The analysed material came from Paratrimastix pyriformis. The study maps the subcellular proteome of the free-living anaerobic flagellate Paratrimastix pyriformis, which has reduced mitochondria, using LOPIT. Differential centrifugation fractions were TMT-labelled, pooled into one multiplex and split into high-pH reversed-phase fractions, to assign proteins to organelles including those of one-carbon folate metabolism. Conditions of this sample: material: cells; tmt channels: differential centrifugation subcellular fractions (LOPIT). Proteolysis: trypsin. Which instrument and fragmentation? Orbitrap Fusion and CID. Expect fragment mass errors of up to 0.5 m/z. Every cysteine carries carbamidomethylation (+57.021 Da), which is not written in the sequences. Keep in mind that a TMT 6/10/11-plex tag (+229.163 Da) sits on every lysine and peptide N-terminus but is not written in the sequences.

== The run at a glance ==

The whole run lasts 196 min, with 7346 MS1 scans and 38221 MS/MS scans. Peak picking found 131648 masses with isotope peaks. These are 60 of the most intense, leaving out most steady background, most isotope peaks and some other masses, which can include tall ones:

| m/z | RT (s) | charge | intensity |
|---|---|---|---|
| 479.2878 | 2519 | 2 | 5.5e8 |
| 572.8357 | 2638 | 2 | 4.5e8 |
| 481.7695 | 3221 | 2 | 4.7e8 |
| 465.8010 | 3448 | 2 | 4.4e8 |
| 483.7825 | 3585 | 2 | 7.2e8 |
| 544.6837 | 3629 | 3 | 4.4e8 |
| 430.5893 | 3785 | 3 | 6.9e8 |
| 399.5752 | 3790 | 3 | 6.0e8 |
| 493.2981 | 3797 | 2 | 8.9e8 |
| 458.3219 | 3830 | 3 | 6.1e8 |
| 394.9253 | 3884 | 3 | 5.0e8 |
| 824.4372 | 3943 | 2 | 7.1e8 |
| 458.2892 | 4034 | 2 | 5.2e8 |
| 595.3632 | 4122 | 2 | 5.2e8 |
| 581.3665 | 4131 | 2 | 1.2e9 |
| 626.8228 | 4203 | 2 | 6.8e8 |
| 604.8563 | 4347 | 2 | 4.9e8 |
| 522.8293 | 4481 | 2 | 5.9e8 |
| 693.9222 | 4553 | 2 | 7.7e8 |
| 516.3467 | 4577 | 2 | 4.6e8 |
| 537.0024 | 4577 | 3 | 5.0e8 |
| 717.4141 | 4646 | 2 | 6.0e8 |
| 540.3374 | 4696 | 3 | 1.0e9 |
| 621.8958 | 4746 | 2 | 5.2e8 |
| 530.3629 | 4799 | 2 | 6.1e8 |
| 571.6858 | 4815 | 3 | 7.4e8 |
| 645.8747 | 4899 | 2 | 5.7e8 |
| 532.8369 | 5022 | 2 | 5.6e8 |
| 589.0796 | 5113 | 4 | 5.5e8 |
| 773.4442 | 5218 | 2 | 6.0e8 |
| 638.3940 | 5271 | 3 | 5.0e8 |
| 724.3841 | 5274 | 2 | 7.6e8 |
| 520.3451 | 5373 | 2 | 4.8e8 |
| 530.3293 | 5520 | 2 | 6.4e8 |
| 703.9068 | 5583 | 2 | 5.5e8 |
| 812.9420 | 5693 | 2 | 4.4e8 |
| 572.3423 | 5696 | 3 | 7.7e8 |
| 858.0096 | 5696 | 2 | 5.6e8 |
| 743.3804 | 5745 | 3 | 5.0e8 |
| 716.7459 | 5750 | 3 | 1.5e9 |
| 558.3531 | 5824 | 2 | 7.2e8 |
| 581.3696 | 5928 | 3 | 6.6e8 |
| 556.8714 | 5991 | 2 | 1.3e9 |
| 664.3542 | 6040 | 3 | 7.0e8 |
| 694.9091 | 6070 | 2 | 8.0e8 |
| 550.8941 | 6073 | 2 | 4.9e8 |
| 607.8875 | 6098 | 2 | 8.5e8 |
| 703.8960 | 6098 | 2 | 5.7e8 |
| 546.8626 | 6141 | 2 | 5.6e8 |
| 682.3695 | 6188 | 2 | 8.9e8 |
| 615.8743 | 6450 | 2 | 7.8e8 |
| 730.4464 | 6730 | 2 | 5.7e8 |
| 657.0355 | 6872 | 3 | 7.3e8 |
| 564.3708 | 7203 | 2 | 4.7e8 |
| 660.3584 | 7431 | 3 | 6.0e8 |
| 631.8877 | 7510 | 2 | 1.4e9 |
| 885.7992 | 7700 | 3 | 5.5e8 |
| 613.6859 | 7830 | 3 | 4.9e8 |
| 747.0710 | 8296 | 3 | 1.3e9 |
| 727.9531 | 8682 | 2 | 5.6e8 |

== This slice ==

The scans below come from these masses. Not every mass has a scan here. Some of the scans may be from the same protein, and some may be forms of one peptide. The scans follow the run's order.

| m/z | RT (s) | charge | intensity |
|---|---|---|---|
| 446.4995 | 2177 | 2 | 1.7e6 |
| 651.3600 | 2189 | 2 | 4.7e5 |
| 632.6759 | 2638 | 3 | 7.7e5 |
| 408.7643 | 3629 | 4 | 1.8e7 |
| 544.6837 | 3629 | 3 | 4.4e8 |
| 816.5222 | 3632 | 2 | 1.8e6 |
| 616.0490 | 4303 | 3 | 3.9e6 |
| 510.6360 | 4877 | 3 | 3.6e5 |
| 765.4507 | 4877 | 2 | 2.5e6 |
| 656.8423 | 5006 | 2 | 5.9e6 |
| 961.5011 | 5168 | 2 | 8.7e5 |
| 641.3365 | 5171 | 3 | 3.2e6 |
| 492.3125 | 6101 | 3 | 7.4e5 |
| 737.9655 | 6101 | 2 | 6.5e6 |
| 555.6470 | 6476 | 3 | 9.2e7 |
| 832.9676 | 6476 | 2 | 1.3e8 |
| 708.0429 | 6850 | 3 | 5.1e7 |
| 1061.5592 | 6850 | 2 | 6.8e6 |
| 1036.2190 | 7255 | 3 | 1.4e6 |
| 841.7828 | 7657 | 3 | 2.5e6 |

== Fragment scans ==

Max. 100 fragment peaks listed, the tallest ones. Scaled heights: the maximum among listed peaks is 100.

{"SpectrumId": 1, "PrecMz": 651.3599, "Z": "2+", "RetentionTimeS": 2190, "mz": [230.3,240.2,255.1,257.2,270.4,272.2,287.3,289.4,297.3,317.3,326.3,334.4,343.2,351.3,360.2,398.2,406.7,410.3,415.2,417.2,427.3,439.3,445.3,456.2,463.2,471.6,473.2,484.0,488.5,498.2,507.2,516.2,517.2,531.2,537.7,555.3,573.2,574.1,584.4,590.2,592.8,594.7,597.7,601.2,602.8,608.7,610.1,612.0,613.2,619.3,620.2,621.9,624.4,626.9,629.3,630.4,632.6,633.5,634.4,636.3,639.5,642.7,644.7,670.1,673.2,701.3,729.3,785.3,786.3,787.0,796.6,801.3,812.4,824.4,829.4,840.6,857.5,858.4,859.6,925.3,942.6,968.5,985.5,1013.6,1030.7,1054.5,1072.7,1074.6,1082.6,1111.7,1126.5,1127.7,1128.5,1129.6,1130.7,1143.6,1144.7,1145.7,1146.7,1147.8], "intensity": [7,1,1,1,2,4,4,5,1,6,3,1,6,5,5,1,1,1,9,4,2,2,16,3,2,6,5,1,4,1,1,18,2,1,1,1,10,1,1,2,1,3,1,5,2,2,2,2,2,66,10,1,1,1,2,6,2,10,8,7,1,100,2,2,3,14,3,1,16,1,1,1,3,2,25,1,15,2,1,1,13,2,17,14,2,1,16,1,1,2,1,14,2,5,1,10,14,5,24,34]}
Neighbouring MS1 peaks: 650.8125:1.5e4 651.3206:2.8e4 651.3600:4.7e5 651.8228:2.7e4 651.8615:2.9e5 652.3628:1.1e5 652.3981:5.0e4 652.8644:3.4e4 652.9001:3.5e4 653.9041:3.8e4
Rank 1: SQAGQQLANR (high, 99%)
Peak assignments: [(272.2, "y2-NH3+"), (317.3, "b1+"), (343.2, "y3-NH3+"), (360.2, "y3+"), (427.3, "b2-H2O+"), (445.3, "b2+"), (473.2, "y4+"), (488.5, "a3+"), (516.2, "b3+"), (517.2, "b3+ iso1"), (573.2, "b4+"), (574.1, "b4+ iso1"), (642.7, "p-H2O++"), (701.3, "b5+"), (729.3, "y6+"), (786.3, "y7+"), (812.4, "b6-NH3+"), (829.4, "b6+"), (857.5, "y8+"), (858.4, "y8+ iso1"), (942.6, "b7+"), (968.5, "y9-NH3+"), (985.5, "y9+"), (1013.6, "b8+"), (1127.7, "b9+")]

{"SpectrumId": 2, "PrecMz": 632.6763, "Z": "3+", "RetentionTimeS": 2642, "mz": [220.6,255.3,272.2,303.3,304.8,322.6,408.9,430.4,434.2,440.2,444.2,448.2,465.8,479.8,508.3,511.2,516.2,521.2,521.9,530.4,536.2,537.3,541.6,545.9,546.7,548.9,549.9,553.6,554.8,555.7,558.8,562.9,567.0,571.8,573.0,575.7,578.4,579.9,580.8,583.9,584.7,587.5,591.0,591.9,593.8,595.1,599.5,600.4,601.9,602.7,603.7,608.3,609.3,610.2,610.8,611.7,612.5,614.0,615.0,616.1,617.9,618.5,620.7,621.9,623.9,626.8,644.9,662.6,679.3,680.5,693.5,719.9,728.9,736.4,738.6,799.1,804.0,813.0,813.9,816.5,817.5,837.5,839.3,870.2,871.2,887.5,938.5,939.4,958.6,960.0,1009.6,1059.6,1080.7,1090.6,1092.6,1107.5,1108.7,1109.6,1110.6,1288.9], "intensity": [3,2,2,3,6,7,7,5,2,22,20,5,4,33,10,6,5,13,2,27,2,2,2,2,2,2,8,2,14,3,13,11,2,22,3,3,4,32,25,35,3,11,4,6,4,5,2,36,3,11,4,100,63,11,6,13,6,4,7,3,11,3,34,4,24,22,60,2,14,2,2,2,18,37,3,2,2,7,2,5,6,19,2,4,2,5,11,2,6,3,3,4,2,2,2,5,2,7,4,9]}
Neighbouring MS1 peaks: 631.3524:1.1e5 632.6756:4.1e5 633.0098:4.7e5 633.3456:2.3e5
Rank 1: REETAAATTGAPAPAPR (high, 99%)
Peak assignments: [(220.6, "y4++"), (272.2, "y2+"), (322.6, "b3++"), (440.2, "y4+"), (444.2, "b6++"), (479.8, "b7++"), (511.2, "y5+"), (521.2, "b8-H2O++"), (530.4, "b8++"), (571.8, "b9-H2O++"), (600.4, "b10-H2O++"), (608.3, "y6+"), (617.9, "y14-H2O++"), (644.9, "b11++"), (679.3, "y7+"), (728.9, "b13++"), (736.4, "y8+"), (813.0, "b15++"), (816.5, "b5+"), (837.5, "y9+"), (887.5, "b6+"), (938.5, "y10+"), (939.4, "y10+ iso1"), (958.6, "b7+"), (1009.6, "y11+"), (1059.6, "b8+"), (1080.7, "y12+")]

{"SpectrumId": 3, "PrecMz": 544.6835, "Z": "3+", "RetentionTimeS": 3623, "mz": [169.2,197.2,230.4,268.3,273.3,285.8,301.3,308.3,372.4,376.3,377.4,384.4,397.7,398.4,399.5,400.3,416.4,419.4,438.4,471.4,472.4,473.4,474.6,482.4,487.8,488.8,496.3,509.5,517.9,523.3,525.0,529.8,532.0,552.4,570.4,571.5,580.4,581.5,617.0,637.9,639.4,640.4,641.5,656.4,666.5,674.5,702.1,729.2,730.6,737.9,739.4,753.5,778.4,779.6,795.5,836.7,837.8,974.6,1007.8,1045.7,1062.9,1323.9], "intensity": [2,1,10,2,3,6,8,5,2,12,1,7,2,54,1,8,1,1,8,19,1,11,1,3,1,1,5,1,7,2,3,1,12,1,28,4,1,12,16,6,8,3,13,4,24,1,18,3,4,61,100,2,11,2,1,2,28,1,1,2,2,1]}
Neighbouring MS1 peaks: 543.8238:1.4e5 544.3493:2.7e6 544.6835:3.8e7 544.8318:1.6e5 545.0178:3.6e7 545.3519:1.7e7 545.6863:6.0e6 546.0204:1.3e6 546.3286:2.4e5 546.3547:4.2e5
Rank 1: AVAPARPVAPPK (high, 99%)
Peak assignments: [(273.3, "a1+"), (285.8, "y3++"), (301.3, "b1+"), (376.3, "y1+"), (377.4, "y1+ iso1"), (398.4, "b6++"), (400.3, "b2+"), (471.4, "b3+"), (472.4, "b3+ iso1"), (473.4, "y2+"), (496.3, "b8++"), (532.0, "b9++"), (570.4, "y3+"), (581.5, "y9++"), (617.0, "y10++"), (639.4, "b5+"), (640.4, "b5+ iso1"), (641.5, "y4+"), (666.5, "y11++"), (795.5, "b6+"), (837.8, "y6+")]

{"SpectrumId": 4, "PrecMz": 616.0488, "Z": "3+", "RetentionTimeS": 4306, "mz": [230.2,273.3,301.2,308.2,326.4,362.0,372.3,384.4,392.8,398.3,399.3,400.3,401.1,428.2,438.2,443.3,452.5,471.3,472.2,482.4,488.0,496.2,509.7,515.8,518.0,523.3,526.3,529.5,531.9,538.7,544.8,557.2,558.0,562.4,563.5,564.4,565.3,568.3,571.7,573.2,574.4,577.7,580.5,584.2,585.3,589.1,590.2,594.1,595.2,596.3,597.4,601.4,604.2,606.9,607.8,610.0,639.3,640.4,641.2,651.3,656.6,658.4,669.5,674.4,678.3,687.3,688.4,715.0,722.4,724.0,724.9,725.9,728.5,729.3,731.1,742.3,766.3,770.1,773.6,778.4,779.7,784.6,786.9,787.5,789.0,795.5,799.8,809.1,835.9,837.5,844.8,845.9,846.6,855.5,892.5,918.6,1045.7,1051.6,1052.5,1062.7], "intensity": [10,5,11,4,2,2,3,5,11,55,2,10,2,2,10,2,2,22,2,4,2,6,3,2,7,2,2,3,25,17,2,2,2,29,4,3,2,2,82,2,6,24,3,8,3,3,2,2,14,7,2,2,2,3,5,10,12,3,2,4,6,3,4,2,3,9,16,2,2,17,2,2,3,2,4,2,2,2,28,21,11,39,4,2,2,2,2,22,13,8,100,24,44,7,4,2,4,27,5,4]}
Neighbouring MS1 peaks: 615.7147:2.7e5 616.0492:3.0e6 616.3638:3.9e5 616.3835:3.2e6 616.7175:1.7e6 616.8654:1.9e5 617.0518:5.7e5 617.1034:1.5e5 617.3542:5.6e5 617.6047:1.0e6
Relative to scan 3, this peptide measures about 214.10 Da heavier. Recurring here: scan 3's b1+, b2+, b3+, b5+, b6+, b6++ and b9++. Moved by the same mass, divided by the ion's charge: that scan's y2+ to 687.3 (y4+ here), y3+ to 784.6 (y5+ here), y3++ to 392.8 (y5++ here), y4+ to 855.5 (y6+ here), y6+ to 1051.6 (y8+ here).
Rank 1: AVAPARPVAPPKVD (high, 99%)
Peak assignments: [(273.3, "a1+"), (301.2, "b1+"), (372.3, "a2+"), (392.8, "y5++"), (398.3, "b6++"), (400.3, "b2+"), (401.1, "b2+ iso1"), (438.2, "b7-NH3++ or b7-H2O++"), (471.3, "b3+"), (472.2, "b3+ iso1"), (531.9, "b9++"), (538.7, "b12+++"), (568.3, "b4+"), (580.5, "b10++"), (610.0, "p-H2O+++"), (639.3, "b5+"), (640.4, "b5+ iso1"), (687.3, "y4+"), (688.4, "y11++"), (724.0, "y12++"), (773.6, "y13++"), (784.6, "y5+"), (795.5, "b6+"), (837.5, "y6-H2O+"), (855.5, "y6+"), (892.5, "b7+"), (1045.7, "b9-NH3+"), (1051.6, "y8+"), (1052.5, "y8+ iso1"), (1062.7, "b9+")]

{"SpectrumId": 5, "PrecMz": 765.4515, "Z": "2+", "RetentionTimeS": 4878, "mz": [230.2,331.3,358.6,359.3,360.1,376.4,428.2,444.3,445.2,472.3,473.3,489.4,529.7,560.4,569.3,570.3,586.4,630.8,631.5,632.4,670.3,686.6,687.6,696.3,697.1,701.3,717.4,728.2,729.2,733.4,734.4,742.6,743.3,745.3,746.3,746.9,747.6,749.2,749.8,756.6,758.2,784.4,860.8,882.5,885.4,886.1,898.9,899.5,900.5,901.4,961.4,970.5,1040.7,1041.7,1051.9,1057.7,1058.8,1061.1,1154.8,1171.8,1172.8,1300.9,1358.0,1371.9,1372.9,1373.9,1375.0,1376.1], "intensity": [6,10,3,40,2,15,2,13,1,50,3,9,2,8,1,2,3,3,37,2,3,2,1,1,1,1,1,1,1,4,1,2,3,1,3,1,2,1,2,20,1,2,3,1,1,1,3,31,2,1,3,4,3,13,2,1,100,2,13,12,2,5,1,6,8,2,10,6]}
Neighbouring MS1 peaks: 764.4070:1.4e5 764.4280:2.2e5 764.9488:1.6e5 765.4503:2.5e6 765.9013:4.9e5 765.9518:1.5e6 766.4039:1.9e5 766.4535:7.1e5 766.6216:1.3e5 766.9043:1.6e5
Rank 1: EIPTNDAAIK (high, 99%)
Peak assignments: [(331.3, "a1+"), (359.3, "b1+"), (360.1, "b1+ iso1"), (376.4, "y1+"), (444.3, "a2+"), (472.3, "b2+"), (473.3, "b2+ iso1"), (489.4, "y2+"), (560.4, "y3+"), (586.4, "y9++"), (631.5, "y4+"), (632.4, "y4+ iso1"), (670.3, "b4+"), (756.6, "p-H2O++"), (860.8, "y6+"), (899.5, "b6+"), (900.5, "b6+ iso1"), (970.5, "b7+"), (1040.7, "y8-H2O+"), (1041.7, "b8+"), (1058.8, "y8+"), (1154.8, "b9+ or y9-NH3+"), (1171.8, "y9+"), (1172.8, "y9+ iso1")]

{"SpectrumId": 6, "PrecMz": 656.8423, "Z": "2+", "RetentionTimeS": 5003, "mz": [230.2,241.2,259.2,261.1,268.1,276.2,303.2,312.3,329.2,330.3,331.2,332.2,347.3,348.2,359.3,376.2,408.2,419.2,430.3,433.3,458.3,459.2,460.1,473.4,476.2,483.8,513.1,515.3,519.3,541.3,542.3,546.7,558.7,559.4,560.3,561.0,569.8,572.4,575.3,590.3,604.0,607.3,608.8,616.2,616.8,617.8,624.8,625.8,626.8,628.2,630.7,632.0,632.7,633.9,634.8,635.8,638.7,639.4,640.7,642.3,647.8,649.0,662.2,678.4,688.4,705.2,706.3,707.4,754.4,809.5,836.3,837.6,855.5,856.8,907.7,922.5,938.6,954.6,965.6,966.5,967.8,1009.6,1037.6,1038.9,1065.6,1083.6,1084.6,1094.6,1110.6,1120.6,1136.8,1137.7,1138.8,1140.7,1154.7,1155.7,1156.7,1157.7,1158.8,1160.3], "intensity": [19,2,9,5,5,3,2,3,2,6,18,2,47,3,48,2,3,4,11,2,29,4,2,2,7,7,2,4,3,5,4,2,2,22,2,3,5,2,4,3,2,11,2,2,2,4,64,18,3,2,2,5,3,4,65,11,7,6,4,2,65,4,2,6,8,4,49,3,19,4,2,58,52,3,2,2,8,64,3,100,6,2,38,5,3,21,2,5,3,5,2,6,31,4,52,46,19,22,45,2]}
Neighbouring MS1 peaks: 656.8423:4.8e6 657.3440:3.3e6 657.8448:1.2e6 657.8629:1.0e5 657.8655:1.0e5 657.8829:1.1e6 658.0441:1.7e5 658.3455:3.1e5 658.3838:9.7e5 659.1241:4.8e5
Rank 1: EVTFMEATR (high, 99%)
Peak assignments: [(259.2, "y2-NH3+"), (276.2, "y2+"), (329.2, "y3-H2O+"), (330.3, "y3-NH3+"), (331.2, "a1+"), (347.3, "y3+"), (359.3, "b1+"), (430.3, "a2+"), (458.3, "b2+ or y4-H2O+"), (476.2, "y4+"), (559.4, "b3+"), (560.3, "b3+ iso1"), (590.3, "y5-NH3+"), (607.3, "y5+"), (647.8, "p-H2O++"), (688.4, "b4-H2O+"), (706.3, "b4+"), (707.4, "b4+ iso1"), (754.4, "y6+"), (809.5, "a5+"), (837.6, "b5+"), (855.5, "y7+"), (938.6, "a6+"), (954.6, "y8+"), (966.5, "b6+"), (1037.6, "b7+"), (1110.6, "a8+"), (1120.6, "b8-H2O+"), (1138.8, "b8+")]

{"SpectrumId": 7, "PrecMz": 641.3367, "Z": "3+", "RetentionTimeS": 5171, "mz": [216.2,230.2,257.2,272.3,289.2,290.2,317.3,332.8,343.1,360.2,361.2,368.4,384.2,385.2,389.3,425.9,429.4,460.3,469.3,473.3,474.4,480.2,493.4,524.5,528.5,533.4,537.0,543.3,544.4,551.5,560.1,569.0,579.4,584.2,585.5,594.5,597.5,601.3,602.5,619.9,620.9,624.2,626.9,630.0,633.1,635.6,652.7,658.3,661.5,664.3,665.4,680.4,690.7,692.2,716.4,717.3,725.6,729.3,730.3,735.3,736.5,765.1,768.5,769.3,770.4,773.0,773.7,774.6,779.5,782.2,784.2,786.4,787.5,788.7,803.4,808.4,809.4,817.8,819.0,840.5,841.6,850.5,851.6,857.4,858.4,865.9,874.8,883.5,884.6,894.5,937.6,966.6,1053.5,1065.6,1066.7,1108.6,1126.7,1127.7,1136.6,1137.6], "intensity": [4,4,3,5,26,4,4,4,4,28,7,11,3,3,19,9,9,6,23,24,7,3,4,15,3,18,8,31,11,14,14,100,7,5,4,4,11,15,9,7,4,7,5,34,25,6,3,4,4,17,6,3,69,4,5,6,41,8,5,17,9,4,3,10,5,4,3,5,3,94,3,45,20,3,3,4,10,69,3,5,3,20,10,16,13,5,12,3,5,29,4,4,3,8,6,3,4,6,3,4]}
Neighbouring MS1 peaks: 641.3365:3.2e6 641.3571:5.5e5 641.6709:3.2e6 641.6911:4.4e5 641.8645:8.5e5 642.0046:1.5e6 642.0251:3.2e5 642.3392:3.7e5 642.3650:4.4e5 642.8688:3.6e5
Compared with scan 1, the neutral mass is about 620.28 Da heavier. The peaks in common include scan 1's b1+, y3+, y4+, y6+, y7+ and y8+. Moved by the same mass: that scan's b2+ to 1065.6 (b8+ here), b3+ to 1136.6 (b9+ here).
Rank 1: SSFLADSQAGQQLANR (high, 99%)
Peak assignments: [(289.2, "y2+ or a1+"), (317.3, "b1+"), (343.1, "y3-NH3+"), (360.2, "y3+"), (361.2, "y3+ iso1"), (368.4, "b5++"), (425.9, "b6++"), (429.4, "y8++"), (469.3, "b7++"), (473.3, "y4+"), (474.4, "y4+ iso1"), (493.4, "y9++"), (524.5, "b8-H2O++"), (533.4, "b8++"), (560.1, "b9-H2O++"), (569.0, "b9++"), (594.5, "y11++"), (597.5, "b10++"), (601.3, "y5+"), (630.0, "y12++"), (664.3, "b4+"), (665.4, "b4+ iso1"), (725.6, "b12++"), (729.3, "y6+"), (735.3, "b5+"), (736.5, "b5+ iso1"), (769.3, "y7-NH3+"), (770.4, "y7-NH3+ iso1"), (782.2, "b13++"), (786.4, "y7+"), (787.5, "y7+ iso1"), (803.4, "y15++"), (817.8, "b14++"), (850.5, "b6+"), (851.6, "b6+ iso1"), (857.4, "y8+"), (874.8, "b15++"), (937.6, "b7+"), (1065.6, "b8+"), (1066.7, "b8+ iso1"), (1136.6, "b9+")]

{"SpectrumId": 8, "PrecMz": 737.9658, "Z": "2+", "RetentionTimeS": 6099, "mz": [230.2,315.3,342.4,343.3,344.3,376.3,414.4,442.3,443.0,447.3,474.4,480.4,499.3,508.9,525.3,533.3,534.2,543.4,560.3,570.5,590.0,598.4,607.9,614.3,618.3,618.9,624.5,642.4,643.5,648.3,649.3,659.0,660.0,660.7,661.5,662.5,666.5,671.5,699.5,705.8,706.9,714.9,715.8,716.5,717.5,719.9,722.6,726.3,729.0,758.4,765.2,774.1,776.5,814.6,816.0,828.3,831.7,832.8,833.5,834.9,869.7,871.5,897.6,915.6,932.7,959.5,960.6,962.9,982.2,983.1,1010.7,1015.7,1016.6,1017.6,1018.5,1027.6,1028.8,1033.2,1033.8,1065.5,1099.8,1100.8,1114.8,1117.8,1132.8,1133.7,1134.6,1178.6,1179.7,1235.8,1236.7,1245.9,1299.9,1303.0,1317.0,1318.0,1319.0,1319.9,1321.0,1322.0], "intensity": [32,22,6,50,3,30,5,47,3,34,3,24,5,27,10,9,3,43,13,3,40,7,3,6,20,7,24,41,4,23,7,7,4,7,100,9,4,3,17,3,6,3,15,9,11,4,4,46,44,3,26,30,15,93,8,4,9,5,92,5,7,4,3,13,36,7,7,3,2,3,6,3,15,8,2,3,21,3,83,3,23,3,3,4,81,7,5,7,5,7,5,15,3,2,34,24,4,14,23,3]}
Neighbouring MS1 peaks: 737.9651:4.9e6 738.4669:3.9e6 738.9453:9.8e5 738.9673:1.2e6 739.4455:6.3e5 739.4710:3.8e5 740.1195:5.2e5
Rank 1: IVTVGDTLAK (high, 99%)
Peak assignments: [(315.3, "a1+"), (343.3, "b1+"), (376.3, "y1+"), (414.4, "a2+"), (442.3, "b2+"), (447.3, "y2+"), (525.3, "b3-H2O+"), (543.4, "b3+"), (560.3, "y3+"), (624.5, "b4-H2O+"), (642.4, "b4+"), (661.5, "y4+"), (662.5, "y4+ iso1"), (671.5, "a5+"), (699.5, "b5+"), (729.0, "p-H2O++"), (758.4, "y5-H2O+"), (776.5, "y5+"), (814.6, "b6+"), (833.5, "y6+"), (897.6, "b7-H2O+"), (915.6, "b7+"), (932.7, "y7+"), (1010.7, "b8-H2O+"), (1015.7, "y8-H2O+"), (1016.6, "y8-NH3+"), (1017.6, "y8-NH3+ iso1"), (1033.8, "y8+"), (1099.8, "b9+"), (1100.8, "b9+ iso1"), (1114.8, "y9-H2O+"), (1132.8, "y9+"), (1133.7, "y9+ iso1")]

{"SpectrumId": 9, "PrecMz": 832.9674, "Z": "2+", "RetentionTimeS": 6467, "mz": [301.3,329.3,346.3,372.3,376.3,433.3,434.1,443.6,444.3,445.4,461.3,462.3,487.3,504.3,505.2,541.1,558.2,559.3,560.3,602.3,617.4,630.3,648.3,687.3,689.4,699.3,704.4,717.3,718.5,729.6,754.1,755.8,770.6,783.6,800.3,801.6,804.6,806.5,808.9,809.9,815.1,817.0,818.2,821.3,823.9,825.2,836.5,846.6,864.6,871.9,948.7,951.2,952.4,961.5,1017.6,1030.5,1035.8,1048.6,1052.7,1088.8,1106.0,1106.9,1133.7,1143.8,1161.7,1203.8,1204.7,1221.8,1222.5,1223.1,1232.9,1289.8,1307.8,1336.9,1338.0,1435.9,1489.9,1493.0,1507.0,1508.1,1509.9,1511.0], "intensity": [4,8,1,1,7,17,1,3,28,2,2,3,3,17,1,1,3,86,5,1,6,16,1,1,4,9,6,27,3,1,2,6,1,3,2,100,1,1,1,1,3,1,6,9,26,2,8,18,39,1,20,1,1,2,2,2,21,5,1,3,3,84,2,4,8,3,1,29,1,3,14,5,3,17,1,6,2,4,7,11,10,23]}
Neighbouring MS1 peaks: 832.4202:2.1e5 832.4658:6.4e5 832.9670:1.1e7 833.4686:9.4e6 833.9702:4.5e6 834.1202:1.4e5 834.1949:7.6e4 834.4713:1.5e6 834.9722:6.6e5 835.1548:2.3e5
Rank 1: VDDASFPSLAGK (high, 99%)
Peak assignments: [(301.3, "a1+"), (329.3, "b1+"), (376.3, "y1+"), (433.3, "y2+"), (444.3, "b2+"), (445.4, "b2+ iso1"), (487.3, "y3-NH3+"), (504.3, "y3+"), (505.2, "y3+ iso1"), (559.3, "b3+"), (560.3, "b3+ iso1"), (617.4, "y4+"), (630.3, "b4+"), (689.4, "a5+"), (699.3, "b5-H2O+"), (704.4, "y5+"), (717.3, "b5+"), (783.6, "y6-H2O+"), (801.6, "y6+"), (823.9, "p-H2O++"), (836.5, "a6+"), (846.6, "b6-H2O+"), (864.6, "b6+"), (948.7, "y7+"), (1035.8, "y8+"), (1048.6, "b8+"), (1088.8, "y9-H2O+"), (1106.9, "y9+"), (1133.7, "a9+"), (1143.8, "b9-H2O+"), (1161.7, "b9+"), (1203.8, "y10-H2O+"), (1221.8, "y10+"), (1232.9, "b10+"), (1289.8, "b11+"), (1336.9, "y11+"), (1338.0, "y11+ iso1")]

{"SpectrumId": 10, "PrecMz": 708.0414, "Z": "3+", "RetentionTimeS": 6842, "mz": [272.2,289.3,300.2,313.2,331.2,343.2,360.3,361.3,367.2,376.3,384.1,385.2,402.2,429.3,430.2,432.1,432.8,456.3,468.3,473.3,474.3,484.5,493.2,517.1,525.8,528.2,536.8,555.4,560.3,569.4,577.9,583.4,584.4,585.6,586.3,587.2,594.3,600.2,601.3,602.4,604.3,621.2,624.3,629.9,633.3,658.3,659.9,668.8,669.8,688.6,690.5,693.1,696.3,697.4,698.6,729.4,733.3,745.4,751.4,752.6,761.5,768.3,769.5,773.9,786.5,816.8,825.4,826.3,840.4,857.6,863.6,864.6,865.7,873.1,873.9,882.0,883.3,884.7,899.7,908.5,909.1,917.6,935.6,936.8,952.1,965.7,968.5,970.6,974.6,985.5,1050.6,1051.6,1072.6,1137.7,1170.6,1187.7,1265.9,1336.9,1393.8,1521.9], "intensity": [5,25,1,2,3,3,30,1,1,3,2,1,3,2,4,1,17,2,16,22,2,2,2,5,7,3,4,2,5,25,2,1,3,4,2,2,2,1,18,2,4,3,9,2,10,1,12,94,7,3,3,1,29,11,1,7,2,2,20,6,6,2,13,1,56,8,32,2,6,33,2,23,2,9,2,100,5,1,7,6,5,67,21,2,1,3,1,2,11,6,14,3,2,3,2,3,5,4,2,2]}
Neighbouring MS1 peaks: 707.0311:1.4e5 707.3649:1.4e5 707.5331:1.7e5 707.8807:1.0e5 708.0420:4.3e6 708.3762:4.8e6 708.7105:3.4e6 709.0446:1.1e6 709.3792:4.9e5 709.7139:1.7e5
Relative to scan 7, the neutral mass is about 200.11 Da heavier. Recurring here: scan 7's y5+, y6+, y7+, y8+, y8++, y9++, y11++ and y12++. Shifted by that mass, divided by the ion's charge: that scan's b4+ to 864.6 (b6+ here), b5+ to 935.6 (b7+ here), b5++ to 468.3 (b7++ here), b6+ to 1050.6 (b8+ here), b7+ to 1137.7 (b9+ here).
Rank 1: SLSSFLADSQAGQQLANR (high, 99%)
Peak assignments: [(272.2, "y2-NH3+"), (289.3, "y2+"), (343.2, "y3-NH3+"), (360.3, "y3+"), (361.3, "y3+ iso1"), (429.3, "y8++"), (430.2, "b2+"), (432.8, "b6++"), (468.3, "b7++"), (473.3, "y4+"), (474.3, "y4+ iso1"), (493.2, "y9++"), (536.8, "y10++"), (569.4, "b9++"), (584.4, "y5-NH3+"), (594.3, "y11++"), (601.3, "y5+"), (602.4, "y5+ iso1"), (604.3, "b4+"), (624.3, "b10-H2O++"), (629.9, "y12++"), (633.3, "b10++"), (659.9, "b11-H2O++"), (668.8, "b11++"), (688.6, "b12-H2O++"), (729.4, "y6+"), (751.4, "b5+"), (752.6, "b13-H2O++"), (761.5, "b13++"), (769.5, "y7-NH3+"), (786.5, "y7+"), (825.4, "b14++"), (840.4, "y8-NH3+"), (857.6, "y8+"), (864.6, "b6+"), (865.7, "b6+ iso1"), (873.1, "b15-H2O++"), (882.0, "b15++"), (917.6, "b16++"), (935.6, "b7+"), (936.8, "b7+ iso1"), (965.7, "b17-H2O++"), (974.6, "b17++"), (985.5, "y9+"), (1050.6, "b8+"), (1051.6, "b8+ iso1"), (1137.7, "b9+"), (1187.7, "y11+"), (1265.9, "b10+"), (1336.9, "b11+"), (1393.8, "b12+"), (1521.9, "b13+")]

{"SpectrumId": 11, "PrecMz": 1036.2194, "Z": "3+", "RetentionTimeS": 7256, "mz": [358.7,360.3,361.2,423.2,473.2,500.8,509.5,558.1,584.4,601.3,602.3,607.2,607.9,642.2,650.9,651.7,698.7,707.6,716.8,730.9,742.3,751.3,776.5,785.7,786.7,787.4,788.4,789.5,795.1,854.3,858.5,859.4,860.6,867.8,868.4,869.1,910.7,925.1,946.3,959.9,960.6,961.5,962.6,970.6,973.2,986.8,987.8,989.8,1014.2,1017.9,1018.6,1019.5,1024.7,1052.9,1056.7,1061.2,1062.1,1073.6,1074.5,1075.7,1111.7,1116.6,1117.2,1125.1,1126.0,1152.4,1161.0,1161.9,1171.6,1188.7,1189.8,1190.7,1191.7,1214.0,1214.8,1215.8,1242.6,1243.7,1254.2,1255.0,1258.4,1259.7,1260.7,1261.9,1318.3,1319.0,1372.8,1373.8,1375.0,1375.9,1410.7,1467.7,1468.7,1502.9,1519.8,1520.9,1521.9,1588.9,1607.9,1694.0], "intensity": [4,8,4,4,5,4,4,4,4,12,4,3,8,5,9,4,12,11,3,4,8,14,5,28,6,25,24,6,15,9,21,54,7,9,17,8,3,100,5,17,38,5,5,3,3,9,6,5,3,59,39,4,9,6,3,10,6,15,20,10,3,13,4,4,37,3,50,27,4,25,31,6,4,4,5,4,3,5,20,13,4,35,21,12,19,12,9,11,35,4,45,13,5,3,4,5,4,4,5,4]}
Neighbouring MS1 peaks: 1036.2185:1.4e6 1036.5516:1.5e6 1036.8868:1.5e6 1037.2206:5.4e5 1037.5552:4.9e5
Compared with scan 10, this peptide measures about 984.53 Da heavier. The peaks in common include scan 10's y3+, y4+ and y5+. Shifted by that mass, divided by the ion's charge: scan 10's b9++ to 1061.2 (b16++ here), b11++ to 1161.0 (b18++ here).
Rank 1: KEEATPVSLSSFLADSQAGQ[Deamidated]QLANR (low, 55%); or KEEATPVSLSSFLADSQAGQQ[Deamidated]LANR (very low, 30%); or KEEATPVSLSSFLADSQAGQQLAN[Deamidated]R (very low, 10%)
Peak assignments, taking the likeliest candidate: [(360.3, "y3+"), (473.2, "y4+"), (509.5, "b5++"), (558.1, "b6++"), (584.4, "y5-NH3+"), (601.3, "y5+"), (602.3, "y5+ iso1"), (650.9, "b8++"), (698.7, "b9-H2O++ or b2-H2O+"), (707.6, "b9++"), (751.3, "b10++"), (787.4, "y7+"), (858.5, "y8+"), (868.4, "b12++"), (959.9, "b14++"), (986.8, "y9+"), (987.8, "y9+ iso1"), (1017.9, "b15++ or b5+"), (1061.2, "b16++"), (1073.6, "y10+"), (1161.0, "b18++"), (1171.6, "y11-NH3+"), (1188.7, "y11+"), (1214.0, "b7+"), (1259.7, "y12+"), (1372.8, "y13+"), (1519.8, "y14+"), (1520.9, "y14+ iso1"), (1694.0, "y16+")]

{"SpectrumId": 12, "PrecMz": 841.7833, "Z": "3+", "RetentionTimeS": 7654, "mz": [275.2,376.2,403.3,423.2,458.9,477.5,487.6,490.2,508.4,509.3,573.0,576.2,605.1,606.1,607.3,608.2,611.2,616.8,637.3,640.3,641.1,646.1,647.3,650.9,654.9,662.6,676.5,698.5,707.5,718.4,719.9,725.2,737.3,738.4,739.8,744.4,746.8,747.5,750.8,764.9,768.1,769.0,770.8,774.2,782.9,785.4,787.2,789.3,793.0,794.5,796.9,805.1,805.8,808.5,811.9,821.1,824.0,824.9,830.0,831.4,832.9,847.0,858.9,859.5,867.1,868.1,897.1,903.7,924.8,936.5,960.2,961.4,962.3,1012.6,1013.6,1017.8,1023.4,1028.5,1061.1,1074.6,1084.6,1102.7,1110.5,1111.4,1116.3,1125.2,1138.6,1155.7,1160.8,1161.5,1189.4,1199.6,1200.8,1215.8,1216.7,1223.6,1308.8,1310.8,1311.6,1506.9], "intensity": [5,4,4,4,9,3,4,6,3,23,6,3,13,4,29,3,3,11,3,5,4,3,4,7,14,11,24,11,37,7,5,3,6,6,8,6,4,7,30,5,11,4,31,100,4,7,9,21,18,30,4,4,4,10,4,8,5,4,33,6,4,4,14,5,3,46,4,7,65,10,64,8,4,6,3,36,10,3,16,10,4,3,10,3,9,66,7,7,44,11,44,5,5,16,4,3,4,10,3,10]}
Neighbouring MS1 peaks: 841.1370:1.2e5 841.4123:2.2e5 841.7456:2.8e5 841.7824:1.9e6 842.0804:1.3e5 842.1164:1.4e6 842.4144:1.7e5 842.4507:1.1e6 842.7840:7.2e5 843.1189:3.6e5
Rank 1: KEEATPVSLSSFLADSQAGQ (high, 99%)
Peak assignments: [(275.2, "y3+"), (403.3, "y4+"), (458.9, "b4++"), (490.2, "y5+"), (509.3, "b5++"), (605.1, "y6+"), (606.1, "y6+ iso1"), (607.3, "b7++"), (676.5, "y7+"), (698.5, "b2-H2O+"), (707.5, "b9++"), (750.8, "b10++"), (789.3, "y8+"), (794.5, "b11++"), (868.1, "b12++"), (924.8, "b13++"), (936.5, "y9+"), (960.2, "b14++"), (1017.8, "b15++ or b5+"), (1023.4, "y10+"), (1061.1, "b16++"), (1110.5, "y11+"), (1111.4, "y11+ iso1"), (1116.3, "b17-H2O++"), (1125.2, "b17++"), (1160.8, "b18++"), (1189.4, "b19++"), (1223.6, "y12+"), (1310.8, "y13+"), (1311.6, "y13+ iso1"), (1506.9, "y15+")]

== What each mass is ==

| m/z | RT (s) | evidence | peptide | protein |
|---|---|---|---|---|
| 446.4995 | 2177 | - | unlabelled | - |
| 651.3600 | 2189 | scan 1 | SQAGQQLANR | Hyaluronan/mRNA-binding protein domain-containing protein (A0ABQ8U5Z8) |
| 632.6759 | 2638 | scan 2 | REETAAATTGAPAPAPR | Hyaluronan/mRNA-binding protein domain-containing protein (A0ABQ8U5Z8) |
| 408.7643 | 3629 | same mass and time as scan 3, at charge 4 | AVAPARPVAPPK | Hyaluronan/mRNA-binding protein domain-containing protein (A0ABQ8U5Z8) |
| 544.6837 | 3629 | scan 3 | AVAPARPVAPPK | Hyaluronan/mRNA-binding protein domain-containing protein (A0ABQ8U5Z8) |
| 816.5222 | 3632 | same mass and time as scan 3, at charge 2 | AVAPARPVAPPK | Hyaluronan/mRNA-binding protein domain-containing protein (A0ABQ8U5Z8) |
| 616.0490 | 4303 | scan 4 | AVAPARPVAPPKVD | Hyaluronan/mRNA-binding protein domain-containing protein (A0ABQ8U5Z8) |
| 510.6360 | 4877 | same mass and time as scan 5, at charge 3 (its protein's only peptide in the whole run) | EIPTNDAAIK | Uncharacterized protein (A0ABQ8UTC0) (rests on one peptide) |
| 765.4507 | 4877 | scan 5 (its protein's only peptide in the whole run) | EIPTNDAAIK | Uncharacterized protein (A0ABQ8UTC0) (rests on one peptide) |
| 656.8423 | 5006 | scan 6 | EVTFMEATR | Ras-related protein Rab-4B (A0ABQ8UA74) |
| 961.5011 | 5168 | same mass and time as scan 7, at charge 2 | SSFLADSQAGQQLANR | Hyaluronan/mRNA-binding protein domain-containing protein (A0ABQ8U5Z8) |
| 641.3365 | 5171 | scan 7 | SSFLADSQAGQQLANR | Hyaluronan/mRNA-binding protein domain-containing protein (A0ABQ8U5Z8) |
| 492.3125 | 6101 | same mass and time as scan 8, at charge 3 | IVTVGDTLAK | Ras-related protein Rab-4B (A0ABQ8UA74) |
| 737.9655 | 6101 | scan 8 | IVTVGDTLAK | Ras-related protein Rab-4B (A0ABQ8UA74) |
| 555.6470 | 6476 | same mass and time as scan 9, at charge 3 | VDDASFPSLAGK | Hyaluronan/mRNA-binding protein domain-containing protein (A0ABQ8U5Z8) |
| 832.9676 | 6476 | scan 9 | VDDASFPSLAGK | Hyaluronan/mRNA-binding protein domain-containing protein (A0ABQ8U5Z8) |
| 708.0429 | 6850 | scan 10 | SLSSFLADSQAGQQLANR | Hyaluronan/mRNA-binding protein domain-containing protein (A0ABQ8U5Z8) |
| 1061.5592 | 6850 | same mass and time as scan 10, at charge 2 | SLSSFLADSQAGQQLANR | Hyaluronan/mRNA-binding protein domain-containing protein (A0ABQ8U5Z8) |
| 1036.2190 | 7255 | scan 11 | KEEATPVSLSSFLADSQAGQ[Deamidated]QLANR (site uncertain) | Hyaluronan/mRNA-binding protein domain-containing protein (A0ABQ8U5Z8) |
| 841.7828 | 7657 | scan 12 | KEEATPVSLSSFLADSQAGQ | Hyaluronan/mRNA-binding protein domain-containing protein (A0ABQ8U5Z8) |

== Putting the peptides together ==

- Scans 1, 2, 3, 4, 7, 9, 10, 11 and 12: 9 peptides of Hyaluronan/mRNA-binding protein domain-containing protein (PAPYR_10430, A0ABQ8U5Z8). These scans cover residues 203-227, 243-259 and 270-293 of its 308 residues.
- Scans 6 and 8: 2 peptides of Ras-related protein Rab-4B (PAPYR_10434, A0ABQ8UA74). These scans cover residues 49-58 and 130-138 of its 236 residues.